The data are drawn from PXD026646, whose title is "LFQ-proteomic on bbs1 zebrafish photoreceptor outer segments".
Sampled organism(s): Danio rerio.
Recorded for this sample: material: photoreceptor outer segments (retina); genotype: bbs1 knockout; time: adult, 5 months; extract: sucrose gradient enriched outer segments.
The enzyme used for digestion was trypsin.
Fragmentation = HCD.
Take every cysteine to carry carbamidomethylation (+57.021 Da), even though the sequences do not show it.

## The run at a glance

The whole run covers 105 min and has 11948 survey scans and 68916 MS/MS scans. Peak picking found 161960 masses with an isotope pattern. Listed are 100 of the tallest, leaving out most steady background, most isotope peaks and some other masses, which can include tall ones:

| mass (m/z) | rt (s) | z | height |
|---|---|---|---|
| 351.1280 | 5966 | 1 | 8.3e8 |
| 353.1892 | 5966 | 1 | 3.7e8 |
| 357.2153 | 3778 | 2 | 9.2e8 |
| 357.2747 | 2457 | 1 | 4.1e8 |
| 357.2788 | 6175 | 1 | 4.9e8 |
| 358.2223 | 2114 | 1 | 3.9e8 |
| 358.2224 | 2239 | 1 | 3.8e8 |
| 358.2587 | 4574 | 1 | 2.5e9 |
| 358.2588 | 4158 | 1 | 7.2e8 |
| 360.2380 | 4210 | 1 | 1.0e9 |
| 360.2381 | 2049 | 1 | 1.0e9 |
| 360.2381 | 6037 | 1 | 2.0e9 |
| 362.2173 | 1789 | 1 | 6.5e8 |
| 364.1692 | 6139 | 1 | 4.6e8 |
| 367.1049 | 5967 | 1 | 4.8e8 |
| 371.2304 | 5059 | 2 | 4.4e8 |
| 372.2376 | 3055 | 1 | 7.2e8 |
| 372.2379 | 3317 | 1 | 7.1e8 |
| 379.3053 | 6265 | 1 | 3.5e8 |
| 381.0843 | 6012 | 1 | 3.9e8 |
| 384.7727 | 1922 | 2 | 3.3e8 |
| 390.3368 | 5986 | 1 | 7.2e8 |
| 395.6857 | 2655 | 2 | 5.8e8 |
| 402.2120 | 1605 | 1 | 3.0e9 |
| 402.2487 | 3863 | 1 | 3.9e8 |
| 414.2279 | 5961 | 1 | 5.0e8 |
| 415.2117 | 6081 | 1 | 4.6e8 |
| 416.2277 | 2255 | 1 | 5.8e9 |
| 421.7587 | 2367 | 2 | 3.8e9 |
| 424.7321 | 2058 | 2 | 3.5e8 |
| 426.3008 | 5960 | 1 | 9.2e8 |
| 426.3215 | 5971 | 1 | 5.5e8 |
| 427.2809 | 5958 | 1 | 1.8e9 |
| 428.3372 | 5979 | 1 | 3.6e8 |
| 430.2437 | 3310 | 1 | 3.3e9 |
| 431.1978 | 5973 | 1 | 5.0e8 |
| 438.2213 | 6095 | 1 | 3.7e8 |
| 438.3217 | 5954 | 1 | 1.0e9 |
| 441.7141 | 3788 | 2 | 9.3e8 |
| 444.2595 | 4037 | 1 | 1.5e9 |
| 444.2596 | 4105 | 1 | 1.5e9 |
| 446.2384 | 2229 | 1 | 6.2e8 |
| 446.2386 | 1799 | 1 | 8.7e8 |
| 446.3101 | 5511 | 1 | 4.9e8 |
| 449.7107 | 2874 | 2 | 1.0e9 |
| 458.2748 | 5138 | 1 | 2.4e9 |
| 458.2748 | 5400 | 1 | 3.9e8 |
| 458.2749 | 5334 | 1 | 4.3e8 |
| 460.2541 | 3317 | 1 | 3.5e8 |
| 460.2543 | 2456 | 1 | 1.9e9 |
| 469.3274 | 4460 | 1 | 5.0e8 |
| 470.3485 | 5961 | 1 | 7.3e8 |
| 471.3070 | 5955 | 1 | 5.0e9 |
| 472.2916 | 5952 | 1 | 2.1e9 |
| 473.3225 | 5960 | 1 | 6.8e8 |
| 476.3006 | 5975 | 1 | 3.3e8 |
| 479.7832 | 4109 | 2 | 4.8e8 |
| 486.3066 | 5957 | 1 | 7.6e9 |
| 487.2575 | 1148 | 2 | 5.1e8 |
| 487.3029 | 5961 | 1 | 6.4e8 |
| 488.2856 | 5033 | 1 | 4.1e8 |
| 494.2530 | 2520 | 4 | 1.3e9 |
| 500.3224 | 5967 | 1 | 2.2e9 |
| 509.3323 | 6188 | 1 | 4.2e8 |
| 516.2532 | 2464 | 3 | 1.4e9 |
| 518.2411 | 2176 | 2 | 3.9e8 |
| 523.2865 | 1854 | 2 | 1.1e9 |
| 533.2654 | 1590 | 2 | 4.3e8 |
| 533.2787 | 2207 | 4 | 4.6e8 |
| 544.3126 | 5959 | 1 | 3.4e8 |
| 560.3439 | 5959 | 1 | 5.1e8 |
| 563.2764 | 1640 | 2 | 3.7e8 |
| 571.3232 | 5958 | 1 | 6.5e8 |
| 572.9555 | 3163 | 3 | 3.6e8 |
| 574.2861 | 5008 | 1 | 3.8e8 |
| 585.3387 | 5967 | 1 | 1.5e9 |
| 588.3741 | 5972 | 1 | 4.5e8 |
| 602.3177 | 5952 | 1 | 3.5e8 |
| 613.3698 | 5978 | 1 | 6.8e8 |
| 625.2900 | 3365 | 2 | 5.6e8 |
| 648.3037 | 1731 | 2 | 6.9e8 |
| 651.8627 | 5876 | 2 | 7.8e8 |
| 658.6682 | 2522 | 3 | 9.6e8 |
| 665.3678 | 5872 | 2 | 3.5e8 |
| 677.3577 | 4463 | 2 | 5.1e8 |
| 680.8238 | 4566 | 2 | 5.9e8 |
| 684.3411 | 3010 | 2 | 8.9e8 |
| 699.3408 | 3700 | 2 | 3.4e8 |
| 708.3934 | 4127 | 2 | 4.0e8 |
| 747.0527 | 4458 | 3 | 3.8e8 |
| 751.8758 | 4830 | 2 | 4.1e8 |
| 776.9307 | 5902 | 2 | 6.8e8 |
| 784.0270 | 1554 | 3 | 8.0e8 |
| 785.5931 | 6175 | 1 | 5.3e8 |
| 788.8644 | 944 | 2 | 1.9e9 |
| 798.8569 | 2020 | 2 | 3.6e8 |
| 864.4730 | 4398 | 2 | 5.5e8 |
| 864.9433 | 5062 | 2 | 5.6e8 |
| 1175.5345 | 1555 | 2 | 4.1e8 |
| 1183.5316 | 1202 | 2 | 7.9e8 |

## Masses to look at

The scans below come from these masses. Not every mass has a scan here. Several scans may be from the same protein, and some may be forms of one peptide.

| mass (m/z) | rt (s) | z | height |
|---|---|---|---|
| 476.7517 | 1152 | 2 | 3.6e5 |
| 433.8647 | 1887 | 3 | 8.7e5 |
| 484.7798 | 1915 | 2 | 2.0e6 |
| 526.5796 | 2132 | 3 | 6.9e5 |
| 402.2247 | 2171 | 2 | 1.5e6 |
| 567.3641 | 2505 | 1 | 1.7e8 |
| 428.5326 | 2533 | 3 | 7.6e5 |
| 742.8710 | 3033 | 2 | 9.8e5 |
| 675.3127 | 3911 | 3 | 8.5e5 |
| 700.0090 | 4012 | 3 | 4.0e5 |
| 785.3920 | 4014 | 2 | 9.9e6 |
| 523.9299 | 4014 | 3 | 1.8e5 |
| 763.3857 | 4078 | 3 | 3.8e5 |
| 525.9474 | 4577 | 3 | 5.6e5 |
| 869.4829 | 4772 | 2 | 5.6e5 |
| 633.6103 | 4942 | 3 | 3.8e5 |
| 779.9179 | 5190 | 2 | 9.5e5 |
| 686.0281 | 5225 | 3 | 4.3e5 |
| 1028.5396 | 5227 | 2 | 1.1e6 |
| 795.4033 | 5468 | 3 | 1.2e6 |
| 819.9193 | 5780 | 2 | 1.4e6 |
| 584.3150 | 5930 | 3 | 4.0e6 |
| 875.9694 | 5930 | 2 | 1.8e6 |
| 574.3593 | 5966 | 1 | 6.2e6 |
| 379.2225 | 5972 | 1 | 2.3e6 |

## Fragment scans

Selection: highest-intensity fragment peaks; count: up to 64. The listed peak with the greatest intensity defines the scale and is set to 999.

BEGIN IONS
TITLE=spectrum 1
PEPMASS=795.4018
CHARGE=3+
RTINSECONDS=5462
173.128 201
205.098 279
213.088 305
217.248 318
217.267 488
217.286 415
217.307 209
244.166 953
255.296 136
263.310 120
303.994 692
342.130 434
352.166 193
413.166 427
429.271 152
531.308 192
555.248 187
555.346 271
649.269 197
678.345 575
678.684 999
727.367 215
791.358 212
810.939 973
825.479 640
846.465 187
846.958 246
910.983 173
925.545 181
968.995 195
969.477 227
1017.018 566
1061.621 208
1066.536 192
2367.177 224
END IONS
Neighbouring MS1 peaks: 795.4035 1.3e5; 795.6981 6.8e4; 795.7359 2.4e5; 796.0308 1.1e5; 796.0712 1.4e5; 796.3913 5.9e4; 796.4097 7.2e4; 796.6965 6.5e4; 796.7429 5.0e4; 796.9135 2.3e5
Suggested sequence: FGFPDEAPYDAIHVGAAAPTLPK
Reliability: strong
Source protein: L-isoaspartyl protein carboxyl methyltransferase, like isoform X1 (pcmtl, A0AC58HMF8)
Fragment annotation:
205.098 → b2
244.166 → y2
342.130 → internal PDE
352.166 → b3
413.166 → internal PDEA
531.308 → y11++
555.346 → y5
678.345 → y20+++
678.684 → y20+++ isotope
727.367 → y21+++
810.939 → y16++
825.479 → y9
846.465 → y17++
910.983 → y18++
1017.018 → y20++
1061.621 → y11

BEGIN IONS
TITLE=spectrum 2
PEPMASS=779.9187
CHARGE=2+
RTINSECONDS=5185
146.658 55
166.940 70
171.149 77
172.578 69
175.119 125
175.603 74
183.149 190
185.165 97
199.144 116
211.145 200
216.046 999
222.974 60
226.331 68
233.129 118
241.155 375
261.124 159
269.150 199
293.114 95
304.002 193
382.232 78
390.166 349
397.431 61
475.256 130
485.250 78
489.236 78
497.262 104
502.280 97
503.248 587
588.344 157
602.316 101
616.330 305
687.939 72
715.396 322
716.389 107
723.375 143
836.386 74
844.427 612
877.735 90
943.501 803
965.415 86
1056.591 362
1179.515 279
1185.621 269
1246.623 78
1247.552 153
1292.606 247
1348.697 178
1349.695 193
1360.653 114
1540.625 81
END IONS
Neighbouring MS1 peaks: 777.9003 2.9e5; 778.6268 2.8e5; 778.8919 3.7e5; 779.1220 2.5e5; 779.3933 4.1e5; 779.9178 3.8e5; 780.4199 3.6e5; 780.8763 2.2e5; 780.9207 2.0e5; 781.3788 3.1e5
Suggested sequence: LPYEIVEVNPVMR
Reliability: very strong
Source protein: Prostaglandin E synthase 2 (ptges2, Q7ZUC7)
Fragment annotation:
175.119 → y1
183.149 → a2
211.145 → b2
233.129 → internal PY-CO
261.124 → internal PY
293.114 → internal YE
390.166 → internal PYE
475.256 → a4
485.250 → y4-NH3
502.280 → y4
503.248 → b4
602.316 → internal PYEIV
616.330 → b5
715.396 → b6
723.375 → y12++
844.427 → y7
943.501 → b8
1056.591 → y9
1185.621 → y10
1348.697 → y11
1349.695 → y11 isotope

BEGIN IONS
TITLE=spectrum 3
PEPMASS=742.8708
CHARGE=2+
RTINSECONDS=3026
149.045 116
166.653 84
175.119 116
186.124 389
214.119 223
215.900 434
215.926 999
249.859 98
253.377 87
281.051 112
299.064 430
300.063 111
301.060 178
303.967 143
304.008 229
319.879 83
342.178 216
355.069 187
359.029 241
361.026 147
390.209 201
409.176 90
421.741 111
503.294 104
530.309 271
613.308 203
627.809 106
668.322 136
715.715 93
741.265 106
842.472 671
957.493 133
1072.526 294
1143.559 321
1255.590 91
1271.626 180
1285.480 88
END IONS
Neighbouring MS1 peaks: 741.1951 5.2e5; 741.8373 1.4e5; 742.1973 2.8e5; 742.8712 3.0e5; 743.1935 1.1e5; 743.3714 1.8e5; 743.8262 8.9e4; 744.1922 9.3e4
Suggested sequence: NVQADDPELLASGR
Reliability: very strong
Source protein: L-isoaspartyl protein carboxyl methyltransferase, like isoform X1 (pcmtl, A0AC58HMF8)
Fragment annotation:
175.119 → y1
186.124 → a2
214.119 → b2
342.178 → b3
390.209 → y4
421.741 → y8++
503.294 → y5
627.809 → y12-NH3++
842.472 → y8
957.493 → y9
1072.526 → y10
1143.559 → y11
1271.626 → y12

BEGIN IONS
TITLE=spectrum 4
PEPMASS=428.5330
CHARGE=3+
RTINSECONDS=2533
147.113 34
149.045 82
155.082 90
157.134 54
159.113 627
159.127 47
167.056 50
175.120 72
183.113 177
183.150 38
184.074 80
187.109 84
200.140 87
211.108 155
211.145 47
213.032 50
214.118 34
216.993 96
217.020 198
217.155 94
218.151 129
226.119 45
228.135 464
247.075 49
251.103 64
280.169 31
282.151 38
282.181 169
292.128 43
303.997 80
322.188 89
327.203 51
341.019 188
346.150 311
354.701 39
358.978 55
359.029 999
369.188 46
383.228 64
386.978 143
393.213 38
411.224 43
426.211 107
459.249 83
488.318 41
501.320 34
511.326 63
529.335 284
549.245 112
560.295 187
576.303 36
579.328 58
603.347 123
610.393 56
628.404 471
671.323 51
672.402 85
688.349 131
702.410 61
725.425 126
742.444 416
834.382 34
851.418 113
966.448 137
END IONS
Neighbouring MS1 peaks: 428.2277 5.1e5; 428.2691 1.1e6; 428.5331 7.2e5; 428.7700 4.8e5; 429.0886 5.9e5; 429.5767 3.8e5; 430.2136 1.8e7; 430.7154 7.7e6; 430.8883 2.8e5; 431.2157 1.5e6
Suggested sequence: SVMDYQTHFR
Reliability: very strong
Source protein: Transmembrane emp24 domain-containing protein 7 (tmed7, F1RAM9)
Fragment annotation:
159.113 → a2
175.120 → y1
187.109 → b2
322.188 → y2
426.211 → y6++
459.249 → y3
549.245 → y8++
560.295 → y4
671.323 → y5-NH3
688.349 → y5
834.382 → y6-NH3
851.418 → y6
966.448 → y7
Apparently also in the isolation window: LNVTPLAK, 2+, precursor 428.27. Ions: y1 147.113, y2 218.151, b2 228.135, b3 327.203, y5 529.335, y6 628.404, y7 742.444

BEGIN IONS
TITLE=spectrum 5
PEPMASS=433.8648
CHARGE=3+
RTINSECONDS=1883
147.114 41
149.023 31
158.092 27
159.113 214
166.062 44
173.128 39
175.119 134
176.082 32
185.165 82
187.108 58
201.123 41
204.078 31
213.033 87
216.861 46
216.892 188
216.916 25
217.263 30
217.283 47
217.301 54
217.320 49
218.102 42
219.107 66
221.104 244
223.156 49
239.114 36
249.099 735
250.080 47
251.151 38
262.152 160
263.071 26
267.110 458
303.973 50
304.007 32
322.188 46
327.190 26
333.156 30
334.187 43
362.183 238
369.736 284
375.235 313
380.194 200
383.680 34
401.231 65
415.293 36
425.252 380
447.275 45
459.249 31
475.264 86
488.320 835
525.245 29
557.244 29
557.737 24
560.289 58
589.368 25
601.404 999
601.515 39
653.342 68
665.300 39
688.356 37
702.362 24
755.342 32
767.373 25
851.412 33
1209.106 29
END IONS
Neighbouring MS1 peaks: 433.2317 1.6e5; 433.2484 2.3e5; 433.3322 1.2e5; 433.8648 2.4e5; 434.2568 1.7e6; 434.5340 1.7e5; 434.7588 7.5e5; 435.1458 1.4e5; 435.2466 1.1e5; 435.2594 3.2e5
Compared with scan 4, this peptide measures about 16.00 Da heavier. Recurring here: scan 4's b2, y1, y2, y3, y4, y5 and y6. Shifted by that mass, divided by the ion's charge: that scan's y8++ to 557.244.
Suggested sequence: SVM[Oxidation]DYQTHFR
Reliability: strong
Source protein: Transmembrane emp24 domain-containing protein 7 (tmed7, F1RAM9)
Fragment annotation:
158.092 → y1-NH3
159.113 → a2
175.119 → y1
187.108 → b2
322.188 → y2
459.249 → y3
525.245 → y8-CH4SO++
557.244 → y8++
560.289 → y4
688.356 → y5
851.412 → y6

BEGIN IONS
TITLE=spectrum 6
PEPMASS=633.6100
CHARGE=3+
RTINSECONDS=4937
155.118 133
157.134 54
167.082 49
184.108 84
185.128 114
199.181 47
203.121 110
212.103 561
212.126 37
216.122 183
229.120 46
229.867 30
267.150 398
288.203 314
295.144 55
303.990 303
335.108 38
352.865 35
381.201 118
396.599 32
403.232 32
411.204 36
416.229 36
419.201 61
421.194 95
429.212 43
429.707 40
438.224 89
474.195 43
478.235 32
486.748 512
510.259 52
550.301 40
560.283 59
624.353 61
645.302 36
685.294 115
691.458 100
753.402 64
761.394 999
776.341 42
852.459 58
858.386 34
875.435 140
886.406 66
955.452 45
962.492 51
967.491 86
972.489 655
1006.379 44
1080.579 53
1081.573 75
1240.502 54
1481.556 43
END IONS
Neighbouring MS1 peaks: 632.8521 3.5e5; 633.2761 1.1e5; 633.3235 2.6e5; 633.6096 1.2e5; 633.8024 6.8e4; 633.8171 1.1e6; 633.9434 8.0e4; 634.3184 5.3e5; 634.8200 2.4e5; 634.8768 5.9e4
Suggested sequence: VMEGLQSFDDMMEHTK via the M+1 peak
Reliability: weak
Source protein: Prostaglandin E synthase 2 (ptges2, Q7ZUC7), if the peptide is right
Fragment annotation:
184.108 → y3-H2O++
203.121 → a2
645.302 → y5
776.341 → y6
1006.379 → y8
1240.502 → y10

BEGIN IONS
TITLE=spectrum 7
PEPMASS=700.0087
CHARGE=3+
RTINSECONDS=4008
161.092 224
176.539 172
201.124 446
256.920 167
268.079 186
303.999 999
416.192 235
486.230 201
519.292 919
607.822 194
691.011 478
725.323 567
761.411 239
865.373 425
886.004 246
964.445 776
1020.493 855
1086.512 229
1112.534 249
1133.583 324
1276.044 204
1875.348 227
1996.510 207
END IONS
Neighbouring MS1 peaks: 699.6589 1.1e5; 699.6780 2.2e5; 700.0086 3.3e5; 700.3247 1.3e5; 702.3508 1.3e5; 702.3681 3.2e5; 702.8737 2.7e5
Suggested sequence: KYDADQSGVIGSDELPGAFK via the M+1 peak
Reliability: strong
Source protein: Calpain small subunit 1b isoform X1 (capns1b, B3DFQ1)
Fragment annotation:
519.292 → y5
607.822 → y12-H2O++
761.411 → y7
865.373 → b8
964.445 → b9
1020.493 → y10
1133.583 → y11

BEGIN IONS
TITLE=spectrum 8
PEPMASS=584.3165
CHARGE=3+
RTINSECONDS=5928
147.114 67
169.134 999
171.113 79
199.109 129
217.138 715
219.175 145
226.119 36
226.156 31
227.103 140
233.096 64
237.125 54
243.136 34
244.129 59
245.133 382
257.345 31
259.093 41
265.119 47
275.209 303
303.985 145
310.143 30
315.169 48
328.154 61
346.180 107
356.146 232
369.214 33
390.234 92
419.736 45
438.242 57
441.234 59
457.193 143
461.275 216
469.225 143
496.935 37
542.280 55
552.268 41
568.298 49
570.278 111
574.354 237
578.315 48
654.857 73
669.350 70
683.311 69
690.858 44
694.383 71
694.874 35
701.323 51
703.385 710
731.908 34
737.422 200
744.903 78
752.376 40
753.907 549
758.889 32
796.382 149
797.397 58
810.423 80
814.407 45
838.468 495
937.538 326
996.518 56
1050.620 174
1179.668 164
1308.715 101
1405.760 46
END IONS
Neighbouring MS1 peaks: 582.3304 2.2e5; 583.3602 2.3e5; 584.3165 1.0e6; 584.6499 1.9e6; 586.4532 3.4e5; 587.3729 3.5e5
Suggested sequence: LMTPEEIVTYIADKK
Reliability: very strong
Source protein: Acyl carrier protein (ndufab1b, F1QCE9)
Fragment annotation:
147.114 → y1
171.113 → internal TP-CO
199.109 → internal TP
217.138 → a2
227.103 → internal PE
233.096 → internal MT
237.125 → internal TY-CO
243.136 → internal EI
244.129 → internal DK
245.133 → b2
259.093 → internal EE
265.119 → internal TY
275.209 → y2
310.143 → internal TPE-H2O
315.169 → internal ADK
328.154 → internal TPE
346.180 → b3
356.146 → internal PEE
369.214 → y6++
390.234 → y3
419.736 → y7++
457.193 → internal TPEE
461.275 → y4
568.298 → internal PEEIV
574.354 → y5
578.315 → parent-H2O+++
654.857 → y11++
669.350 → internal PEEIVT
683.311 → b6-H2O
694.383 → y12-H2O++
694.874 → y12-NH3++
701.323 → b6
703.385 → y12++
737.422 → y6
744.903 → y13-H2O++
753.907 → y13++
810.423 → y14-H2O++
814.407 → b7
838.468 → y7
937.538 → y8
996.518 → b9-H2O
1050.620 → y9
1179.668 → y10
1308.715 → y11
1405.760 → y12

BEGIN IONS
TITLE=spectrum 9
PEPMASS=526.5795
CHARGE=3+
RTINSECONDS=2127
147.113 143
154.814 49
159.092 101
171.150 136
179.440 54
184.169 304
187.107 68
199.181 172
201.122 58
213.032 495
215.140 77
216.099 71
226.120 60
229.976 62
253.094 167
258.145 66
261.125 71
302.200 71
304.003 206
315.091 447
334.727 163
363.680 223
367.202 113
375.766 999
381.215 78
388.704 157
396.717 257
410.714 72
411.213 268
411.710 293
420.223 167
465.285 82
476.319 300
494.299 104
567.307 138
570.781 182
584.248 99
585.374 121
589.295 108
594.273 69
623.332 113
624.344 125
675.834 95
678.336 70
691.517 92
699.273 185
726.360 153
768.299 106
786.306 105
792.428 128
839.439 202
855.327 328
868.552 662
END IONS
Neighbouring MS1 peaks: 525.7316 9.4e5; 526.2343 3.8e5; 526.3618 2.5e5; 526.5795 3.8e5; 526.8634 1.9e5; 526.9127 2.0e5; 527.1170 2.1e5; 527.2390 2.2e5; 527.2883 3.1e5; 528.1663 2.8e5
Suggested sequence: DHPYADSPQSIGYK
Reliability: very strong
Source protein: L-isoaspartyl protein carboxyl methyltransferase, like isoform X1 (pcmtl, A0AC58HMF8)
Fragment annotation:
147.113 → y1
253.094 → b2
367.202 → y3
396.717 → y7++
584.248 → b5
699.273 → b6
768.299 → b7-H2O
786.306 → b7
792.428 → y7

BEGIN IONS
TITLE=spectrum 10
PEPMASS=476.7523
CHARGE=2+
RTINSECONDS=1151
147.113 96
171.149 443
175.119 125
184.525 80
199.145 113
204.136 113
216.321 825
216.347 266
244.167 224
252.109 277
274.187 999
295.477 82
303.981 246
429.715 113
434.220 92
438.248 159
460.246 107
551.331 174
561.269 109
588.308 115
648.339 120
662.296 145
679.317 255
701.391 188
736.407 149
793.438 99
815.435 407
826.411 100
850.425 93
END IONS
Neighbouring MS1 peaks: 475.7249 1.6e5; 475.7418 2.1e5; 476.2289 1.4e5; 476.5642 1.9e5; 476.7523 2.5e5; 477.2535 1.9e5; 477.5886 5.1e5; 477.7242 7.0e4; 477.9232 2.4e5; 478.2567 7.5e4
Suggested sequence: HNLQADVR
Reliability: very strong
Source protein: Prostaglandin E synthase 2 (ptges2, Q7ZUC7)
Fragment annotation:
175.119 → y1
252.109 → b2
274.187 → y2
460.246 → y4
588.308 → y5
662.296 → b6-NH3
679.317 → b6
701.391 → y6
815.435 → y7

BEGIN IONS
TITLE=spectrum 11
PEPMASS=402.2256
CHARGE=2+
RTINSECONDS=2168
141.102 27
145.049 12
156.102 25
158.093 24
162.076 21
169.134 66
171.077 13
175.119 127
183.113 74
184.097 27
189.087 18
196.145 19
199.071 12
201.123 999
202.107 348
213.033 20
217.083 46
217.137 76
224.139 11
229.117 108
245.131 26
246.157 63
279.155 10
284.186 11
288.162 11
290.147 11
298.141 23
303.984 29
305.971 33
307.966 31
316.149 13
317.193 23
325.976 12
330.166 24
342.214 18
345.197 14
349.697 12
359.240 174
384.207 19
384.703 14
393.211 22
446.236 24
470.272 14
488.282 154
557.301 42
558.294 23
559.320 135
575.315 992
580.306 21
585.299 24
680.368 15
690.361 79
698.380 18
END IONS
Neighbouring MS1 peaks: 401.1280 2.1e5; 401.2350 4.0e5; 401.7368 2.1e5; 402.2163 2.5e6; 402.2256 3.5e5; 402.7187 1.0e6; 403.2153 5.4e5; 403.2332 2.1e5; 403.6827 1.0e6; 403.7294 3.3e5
Suggested sequence: IMLEAAR
Reliability: strong
Source protein: 4-trimethylaminobutyraldehyde dehydrogenase A (aldh9a1a, Q7ZVB2)
Fragment annotation:
158.093 → y1-NH3
175.119 → y1
217.137 → a2
245.131 → b2
246.157 → y2
317.193 → y3
446.236 → y4
558.294 → b5
559.320 → y5
690.361 → y6

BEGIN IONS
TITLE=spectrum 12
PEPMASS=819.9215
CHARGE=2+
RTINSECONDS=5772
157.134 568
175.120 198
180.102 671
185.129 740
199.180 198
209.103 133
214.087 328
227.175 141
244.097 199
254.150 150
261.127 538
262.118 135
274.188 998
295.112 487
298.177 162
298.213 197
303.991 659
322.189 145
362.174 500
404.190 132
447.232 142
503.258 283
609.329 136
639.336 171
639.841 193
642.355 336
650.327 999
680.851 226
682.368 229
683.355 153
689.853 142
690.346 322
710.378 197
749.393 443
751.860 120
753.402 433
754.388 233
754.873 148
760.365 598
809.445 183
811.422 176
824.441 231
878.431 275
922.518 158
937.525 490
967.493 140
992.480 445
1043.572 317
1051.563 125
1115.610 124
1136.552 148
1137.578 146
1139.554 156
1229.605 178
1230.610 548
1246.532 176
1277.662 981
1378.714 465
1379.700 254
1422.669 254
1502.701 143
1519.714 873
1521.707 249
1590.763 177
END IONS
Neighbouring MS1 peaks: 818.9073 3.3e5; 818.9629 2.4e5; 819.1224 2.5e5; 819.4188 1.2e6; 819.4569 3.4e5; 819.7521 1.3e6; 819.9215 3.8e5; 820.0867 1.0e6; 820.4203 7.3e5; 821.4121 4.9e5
Suggested sequence: LM[Oxidation]TPEEIVTYIADK
Reliability: very strong
Source protein: Acyl carrier protein (ndufab1b, F1QCE9)
Fragment annotation:
261.127 → b2
298.177 → b3-CH4SO
362.174 → b3
609.329 → y5
639.336 → y11++
639.841 → y11++ isotope
680.851 → y12-H2O++
689.853 → y12++
710.378 → y6
754.873 → y13-NH3++
809.445 → y7
922.518 → y8
1051.563 → y9
1277.662 → y11
1378.714 → y12

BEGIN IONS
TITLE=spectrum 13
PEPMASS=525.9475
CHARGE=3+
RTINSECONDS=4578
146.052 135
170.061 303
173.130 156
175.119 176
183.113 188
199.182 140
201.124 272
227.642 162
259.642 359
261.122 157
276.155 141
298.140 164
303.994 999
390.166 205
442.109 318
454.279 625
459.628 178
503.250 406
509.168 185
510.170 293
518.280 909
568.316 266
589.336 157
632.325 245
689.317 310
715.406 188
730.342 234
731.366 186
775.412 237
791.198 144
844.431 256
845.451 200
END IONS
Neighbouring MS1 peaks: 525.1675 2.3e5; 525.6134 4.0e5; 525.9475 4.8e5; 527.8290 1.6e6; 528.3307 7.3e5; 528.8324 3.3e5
Suggested sequence: LPYEIVEVNPVM[Oxidation]R via the M+1 peak
Reliability: very strong
Source protein: Prostaglandin E synthase 2 (ptges2, Q7ZUC7)
Fragment annotation:
175.119 → y1
227.642 → y4-CH4SO++
259.642 → y4++
390.166 → internal PYE
454.279 → y4-CH4SO
503.250 → b4
518.280 → y4
568.316 → y5-CH4SO
632.325 → y5
715.406 → b6
731.366 → y12++
844.431 → b7

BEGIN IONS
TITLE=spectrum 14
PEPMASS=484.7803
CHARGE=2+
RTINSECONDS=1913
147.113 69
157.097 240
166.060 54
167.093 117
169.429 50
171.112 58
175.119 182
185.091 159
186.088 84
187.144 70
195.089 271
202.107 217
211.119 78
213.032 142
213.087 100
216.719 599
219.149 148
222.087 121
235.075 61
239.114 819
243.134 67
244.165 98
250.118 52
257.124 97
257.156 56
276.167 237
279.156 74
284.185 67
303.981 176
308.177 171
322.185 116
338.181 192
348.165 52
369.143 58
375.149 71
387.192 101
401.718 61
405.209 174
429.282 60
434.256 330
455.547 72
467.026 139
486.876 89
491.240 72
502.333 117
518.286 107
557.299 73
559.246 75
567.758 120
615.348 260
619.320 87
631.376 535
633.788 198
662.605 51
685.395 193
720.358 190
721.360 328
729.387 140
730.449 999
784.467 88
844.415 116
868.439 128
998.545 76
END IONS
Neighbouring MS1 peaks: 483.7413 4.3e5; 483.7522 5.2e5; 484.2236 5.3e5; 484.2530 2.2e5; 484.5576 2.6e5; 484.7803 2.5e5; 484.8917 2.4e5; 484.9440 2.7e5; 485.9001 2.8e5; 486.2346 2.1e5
Suggested sequence: THVELITR
Reliability: very strong
Source protein: L-isoaspartyl protein carboxyl methyltransferase, like isoform X1 (pcmtl, A0AC58HMF8)
Fragment annotation:
175.119 → y1
211.119 → a2
239.114 → b2
276.167 → y2
338.181 → b3
434.256 → y7++
502.333 → y4
631.376 → y5
730.449 → y6

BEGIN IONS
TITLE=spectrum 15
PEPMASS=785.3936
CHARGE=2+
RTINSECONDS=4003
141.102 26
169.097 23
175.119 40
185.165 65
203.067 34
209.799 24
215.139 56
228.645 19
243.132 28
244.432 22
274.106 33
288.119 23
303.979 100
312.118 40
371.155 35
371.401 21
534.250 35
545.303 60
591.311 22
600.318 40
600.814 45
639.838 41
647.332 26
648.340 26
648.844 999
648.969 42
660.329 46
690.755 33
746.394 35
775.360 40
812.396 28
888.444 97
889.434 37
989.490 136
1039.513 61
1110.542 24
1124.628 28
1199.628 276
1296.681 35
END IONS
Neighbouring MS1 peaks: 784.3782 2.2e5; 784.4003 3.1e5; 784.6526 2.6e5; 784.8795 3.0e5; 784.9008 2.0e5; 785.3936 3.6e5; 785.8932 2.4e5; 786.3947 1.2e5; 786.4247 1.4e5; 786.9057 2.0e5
Suggested sequence: SDAPPLTLDDIQER
Reliability: very strong
Source protein: Acyl carrier protein (ndufab1b, F1QCE9)
Fragment annotation:
141.102 → internal AP-CO
169.097 → internal AP
175.119 → y1
203.067 → b2
215.139 → internal LT
274.106 → b3
371.155 → b4
545.303 → y4
591.311 → y10-H2O++
600.318 → y10++
600.814 → y10++ isotope
639.838 → y11-H2O++
648.844 → y11++
660.329 → y5
775.360 → y6
888.444 → y7
989.490 → y8
1199.628 → y10
1296.681 → y11

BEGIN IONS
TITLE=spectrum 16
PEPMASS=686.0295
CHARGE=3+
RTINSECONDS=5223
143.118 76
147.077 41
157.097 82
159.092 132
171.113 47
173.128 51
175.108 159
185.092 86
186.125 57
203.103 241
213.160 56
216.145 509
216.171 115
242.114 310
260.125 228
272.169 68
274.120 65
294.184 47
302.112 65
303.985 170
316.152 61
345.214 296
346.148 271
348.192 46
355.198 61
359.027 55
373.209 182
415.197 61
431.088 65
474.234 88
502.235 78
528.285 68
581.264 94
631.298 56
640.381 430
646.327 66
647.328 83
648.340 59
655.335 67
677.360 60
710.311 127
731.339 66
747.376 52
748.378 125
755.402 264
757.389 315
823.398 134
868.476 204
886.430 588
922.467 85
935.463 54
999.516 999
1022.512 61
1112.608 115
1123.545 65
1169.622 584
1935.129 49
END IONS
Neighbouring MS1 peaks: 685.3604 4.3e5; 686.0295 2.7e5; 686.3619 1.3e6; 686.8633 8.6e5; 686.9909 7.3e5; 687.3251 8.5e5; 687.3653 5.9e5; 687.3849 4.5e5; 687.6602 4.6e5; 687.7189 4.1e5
Suggested sequence: LVLPVGPEGGSQVLEQYDR
Reliability: strong
Source protein: L-isoaspartyl protein carboxyl methyltransferase, like isoform X1 (pcmtl, A0AC58HMF8)
Fragment annotation:
213.160 → b2
581.264 → y4
710.311 → y5
823.398 → y6
922.467 → y7
Apparently also in the isolation window: TTGIIETQFSFK, 2+, precursor 686.36. Ions: b2 203.103, b3 260.125, y2 294.184, b4 373.209, y4 528.285, y6 757.389, y7 886.430, y8 999.516, y10 1169.622

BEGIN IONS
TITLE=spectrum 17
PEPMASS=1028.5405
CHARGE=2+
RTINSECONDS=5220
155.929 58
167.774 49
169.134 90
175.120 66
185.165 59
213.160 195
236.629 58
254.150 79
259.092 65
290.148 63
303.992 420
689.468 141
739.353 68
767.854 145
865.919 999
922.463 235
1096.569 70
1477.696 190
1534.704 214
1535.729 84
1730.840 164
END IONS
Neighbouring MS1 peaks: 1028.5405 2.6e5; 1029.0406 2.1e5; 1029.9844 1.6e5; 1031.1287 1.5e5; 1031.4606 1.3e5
Suggested sequence: LVLPVGPEGGSQVLEQYDR
Reliability: strong
Source protein: L-isoaspartyl protein carboxyl methyltransferase, like isoform X1 (pcmtl, A0AC58HMF8)
Fragment annotation:
175.120 → y1
185.165 → a2
213.160 → b2
254.150 → internal PVG
290.148 → y2
739.353 → y13++
767.854 → y14++
865.919 → y16++
922.463 → y7
1477.696 → y13
1534.704 → y14
1730.840 → y16

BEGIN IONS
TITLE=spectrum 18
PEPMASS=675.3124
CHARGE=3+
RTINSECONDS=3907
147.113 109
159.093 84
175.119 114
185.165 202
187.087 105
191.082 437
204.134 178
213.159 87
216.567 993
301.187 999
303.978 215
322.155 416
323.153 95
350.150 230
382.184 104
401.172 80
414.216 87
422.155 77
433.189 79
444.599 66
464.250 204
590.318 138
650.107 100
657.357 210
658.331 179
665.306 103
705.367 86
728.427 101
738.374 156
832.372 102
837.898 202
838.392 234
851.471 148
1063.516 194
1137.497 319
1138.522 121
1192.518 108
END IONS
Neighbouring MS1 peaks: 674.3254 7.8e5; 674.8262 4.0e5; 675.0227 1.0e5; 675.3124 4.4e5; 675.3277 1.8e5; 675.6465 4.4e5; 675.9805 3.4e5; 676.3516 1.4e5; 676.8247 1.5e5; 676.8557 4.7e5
Suggested sequence: YWVM[Oxidation]VHDADADQLYPGK
Reliability: strong
Source protein: Prostaglandin E synthase 2 (ptges2, Q7ZUC7)
Fragment annotation:
147.113 → y1
159.093 → W immonium
204.134 → y2
301.187 → y3
322.155 → a2
350.150 → b2
433.189 → internal WVM[Oxidation]
464.250 → y4
665.306 → y12++
832.372 → b6
837.898 → y15++

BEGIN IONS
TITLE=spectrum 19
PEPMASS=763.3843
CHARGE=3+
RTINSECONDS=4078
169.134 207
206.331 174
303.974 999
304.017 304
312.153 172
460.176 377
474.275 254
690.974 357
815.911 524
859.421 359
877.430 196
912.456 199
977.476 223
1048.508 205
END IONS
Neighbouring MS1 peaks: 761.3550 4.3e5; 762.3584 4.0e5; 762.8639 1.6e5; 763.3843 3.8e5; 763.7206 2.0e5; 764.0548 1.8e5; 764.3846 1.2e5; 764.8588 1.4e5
Suggested sequence: ISEGALSPDGTVLATASHDGYVK
Reliability: weak
Source protein: Enhancer of mRNA-decapping protein 4 (edc4, Q1LUT1), if the peptide is right
Fragment annotation:
312.153 → b3-H2O
815.911 → y16++
859.421 → y17++
977.476 → y9
1048.508 → y10

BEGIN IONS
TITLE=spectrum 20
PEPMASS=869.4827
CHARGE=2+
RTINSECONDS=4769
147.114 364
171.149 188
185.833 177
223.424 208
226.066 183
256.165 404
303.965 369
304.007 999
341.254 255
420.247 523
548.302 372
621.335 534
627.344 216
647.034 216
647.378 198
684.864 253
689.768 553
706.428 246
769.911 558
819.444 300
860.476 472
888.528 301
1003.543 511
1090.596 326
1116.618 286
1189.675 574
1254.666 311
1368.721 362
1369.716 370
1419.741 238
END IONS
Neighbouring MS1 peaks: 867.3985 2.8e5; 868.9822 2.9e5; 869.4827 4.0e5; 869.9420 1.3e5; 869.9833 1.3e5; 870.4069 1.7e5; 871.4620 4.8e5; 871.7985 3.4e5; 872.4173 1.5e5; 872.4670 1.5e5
Suggested sequence: VVGIDHIDQLVQSSVK via the M+1 peak
Reliability: very strong
Source protein: L-isoaspartyl protein carboxyl methyltransferase, like isoform X1 (pcmtl, A0AC58HMF8)
Fragment annotation:
147.114 → y1
171.149 → a2
256.165 → b3
420.247 → y4
548.302 → y5
621.335 → b6
627.344 → y11++
647.378 → y6
684.864 → y12++
769.911 → y14++
819.444 → y15++
860.476 → parent-NH3++
888.528 → y8
1003.543 → y9
1090.596 → b10
1116.618 → y10
1189.675 → b11
1368.721 → y12
1369.716 → y12 isotope

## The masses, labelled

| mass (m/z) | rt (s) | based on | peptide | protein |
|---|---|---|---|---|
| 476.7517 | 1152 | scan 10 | HNLQADVR | ptges2 |
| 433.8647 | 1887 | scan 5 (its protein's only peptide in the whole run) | SVM[Oxidation]DYQTHFR | tmed7 (rests on one peptide) |
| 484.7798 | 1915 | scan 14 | THVELITR | pcmtl |
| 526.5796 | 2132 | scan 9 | DHPYADSPQSIGYK | pcmtl |
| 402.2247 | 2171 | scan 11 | IMLEAAR | aldh9a1a |
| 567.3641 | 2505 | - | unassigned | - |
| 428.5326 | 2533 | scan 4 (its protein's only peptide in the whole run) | SVMDYQTHFR | tmed7 (rests on one peptide) |
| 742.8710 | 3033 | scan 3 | NVQADDPELLASGR | pcmtl |
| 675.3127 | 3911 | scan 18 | YWVM[Oxidation]VHDADADQLYPGK | ptges2 |
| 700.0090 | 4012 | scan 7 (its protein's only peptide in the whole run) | KYDADQSGVIGSDELPGAFK via the M+1 peak | capns1b (rests on one peptide) |
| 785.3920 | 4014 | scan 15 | SDAPPLTLDDIQER | ndufab1b |
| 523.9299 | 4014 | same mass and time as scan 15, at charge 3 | SDAPPLTLDDIQER | ndufab1b |
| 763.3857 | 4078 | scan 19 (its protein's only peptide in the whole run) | ISEGALSPDGTVLATASHDGYVK (uncertain) | edc4, if the peptide is right (rests on one peptide) |
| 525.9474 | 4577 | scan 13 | LPYEIVEVNPVM[Oxidation]R via the M+1 peak | ptges2 |
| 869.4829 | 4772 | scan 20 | VVGIDHIDQLVQSSVK via the M+1 peak | pcmtl |
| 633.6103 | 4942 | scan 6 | VMEGLQSFDDMMEHTK via the M+1 peak (uncertain) | ptges2, if the peptide is right |
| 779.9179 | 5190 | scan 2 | LPYEIVEVNPVMR | ptges2 |
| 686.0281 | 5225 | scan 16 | LVLPVGPEGGSQVLEQYDR | pcmtl |
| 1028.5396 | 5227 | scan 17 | LVLPVGPEGGSQVLEQYDR | pcmtl |
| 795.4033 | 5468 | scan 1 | FGFPDEAPYDAIHVGAAAPTLPK | pcmtl |
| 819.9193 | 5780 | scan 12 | LM[Oxidation]TPEEIVTYIADK | ndufab1b |
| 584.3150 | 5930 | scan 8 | LMTPEEIVTYIADKK | ndufab1b |
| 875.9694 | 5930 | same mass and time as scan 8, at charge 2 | LMTPEEIVTYIADKK | ndufab1b |
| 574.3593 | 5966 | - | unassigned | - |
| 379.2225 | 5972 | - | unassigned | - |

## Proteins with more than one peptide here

- Scans 1, 3, 9, 14, 16, 17 and 20: 6 peptides of L-isoaspartyl protein carboxyl methyltransferase, like isoform X1 (pcmtl, A0AC58HMF8). These scans cover residues 30-37, 64-77, 127-156, 166-188 and 200-218 of its 257 residues.
- Scans 2, 10, 13 and 18: 3 peptides of Prostaglandin E synthase 2 (ptges2, Q7ZUC7). These scans cover residues 130-142, 212-228 and 300-307 of its 377 residues. Scan 6 may belong here too.
- Scans 8, 12 and 15: 3 peptides of Acyl carrier protein (ndufab1b, F1QCE9). These scans cover residues 66-79 and 135-149 of its 153 residues.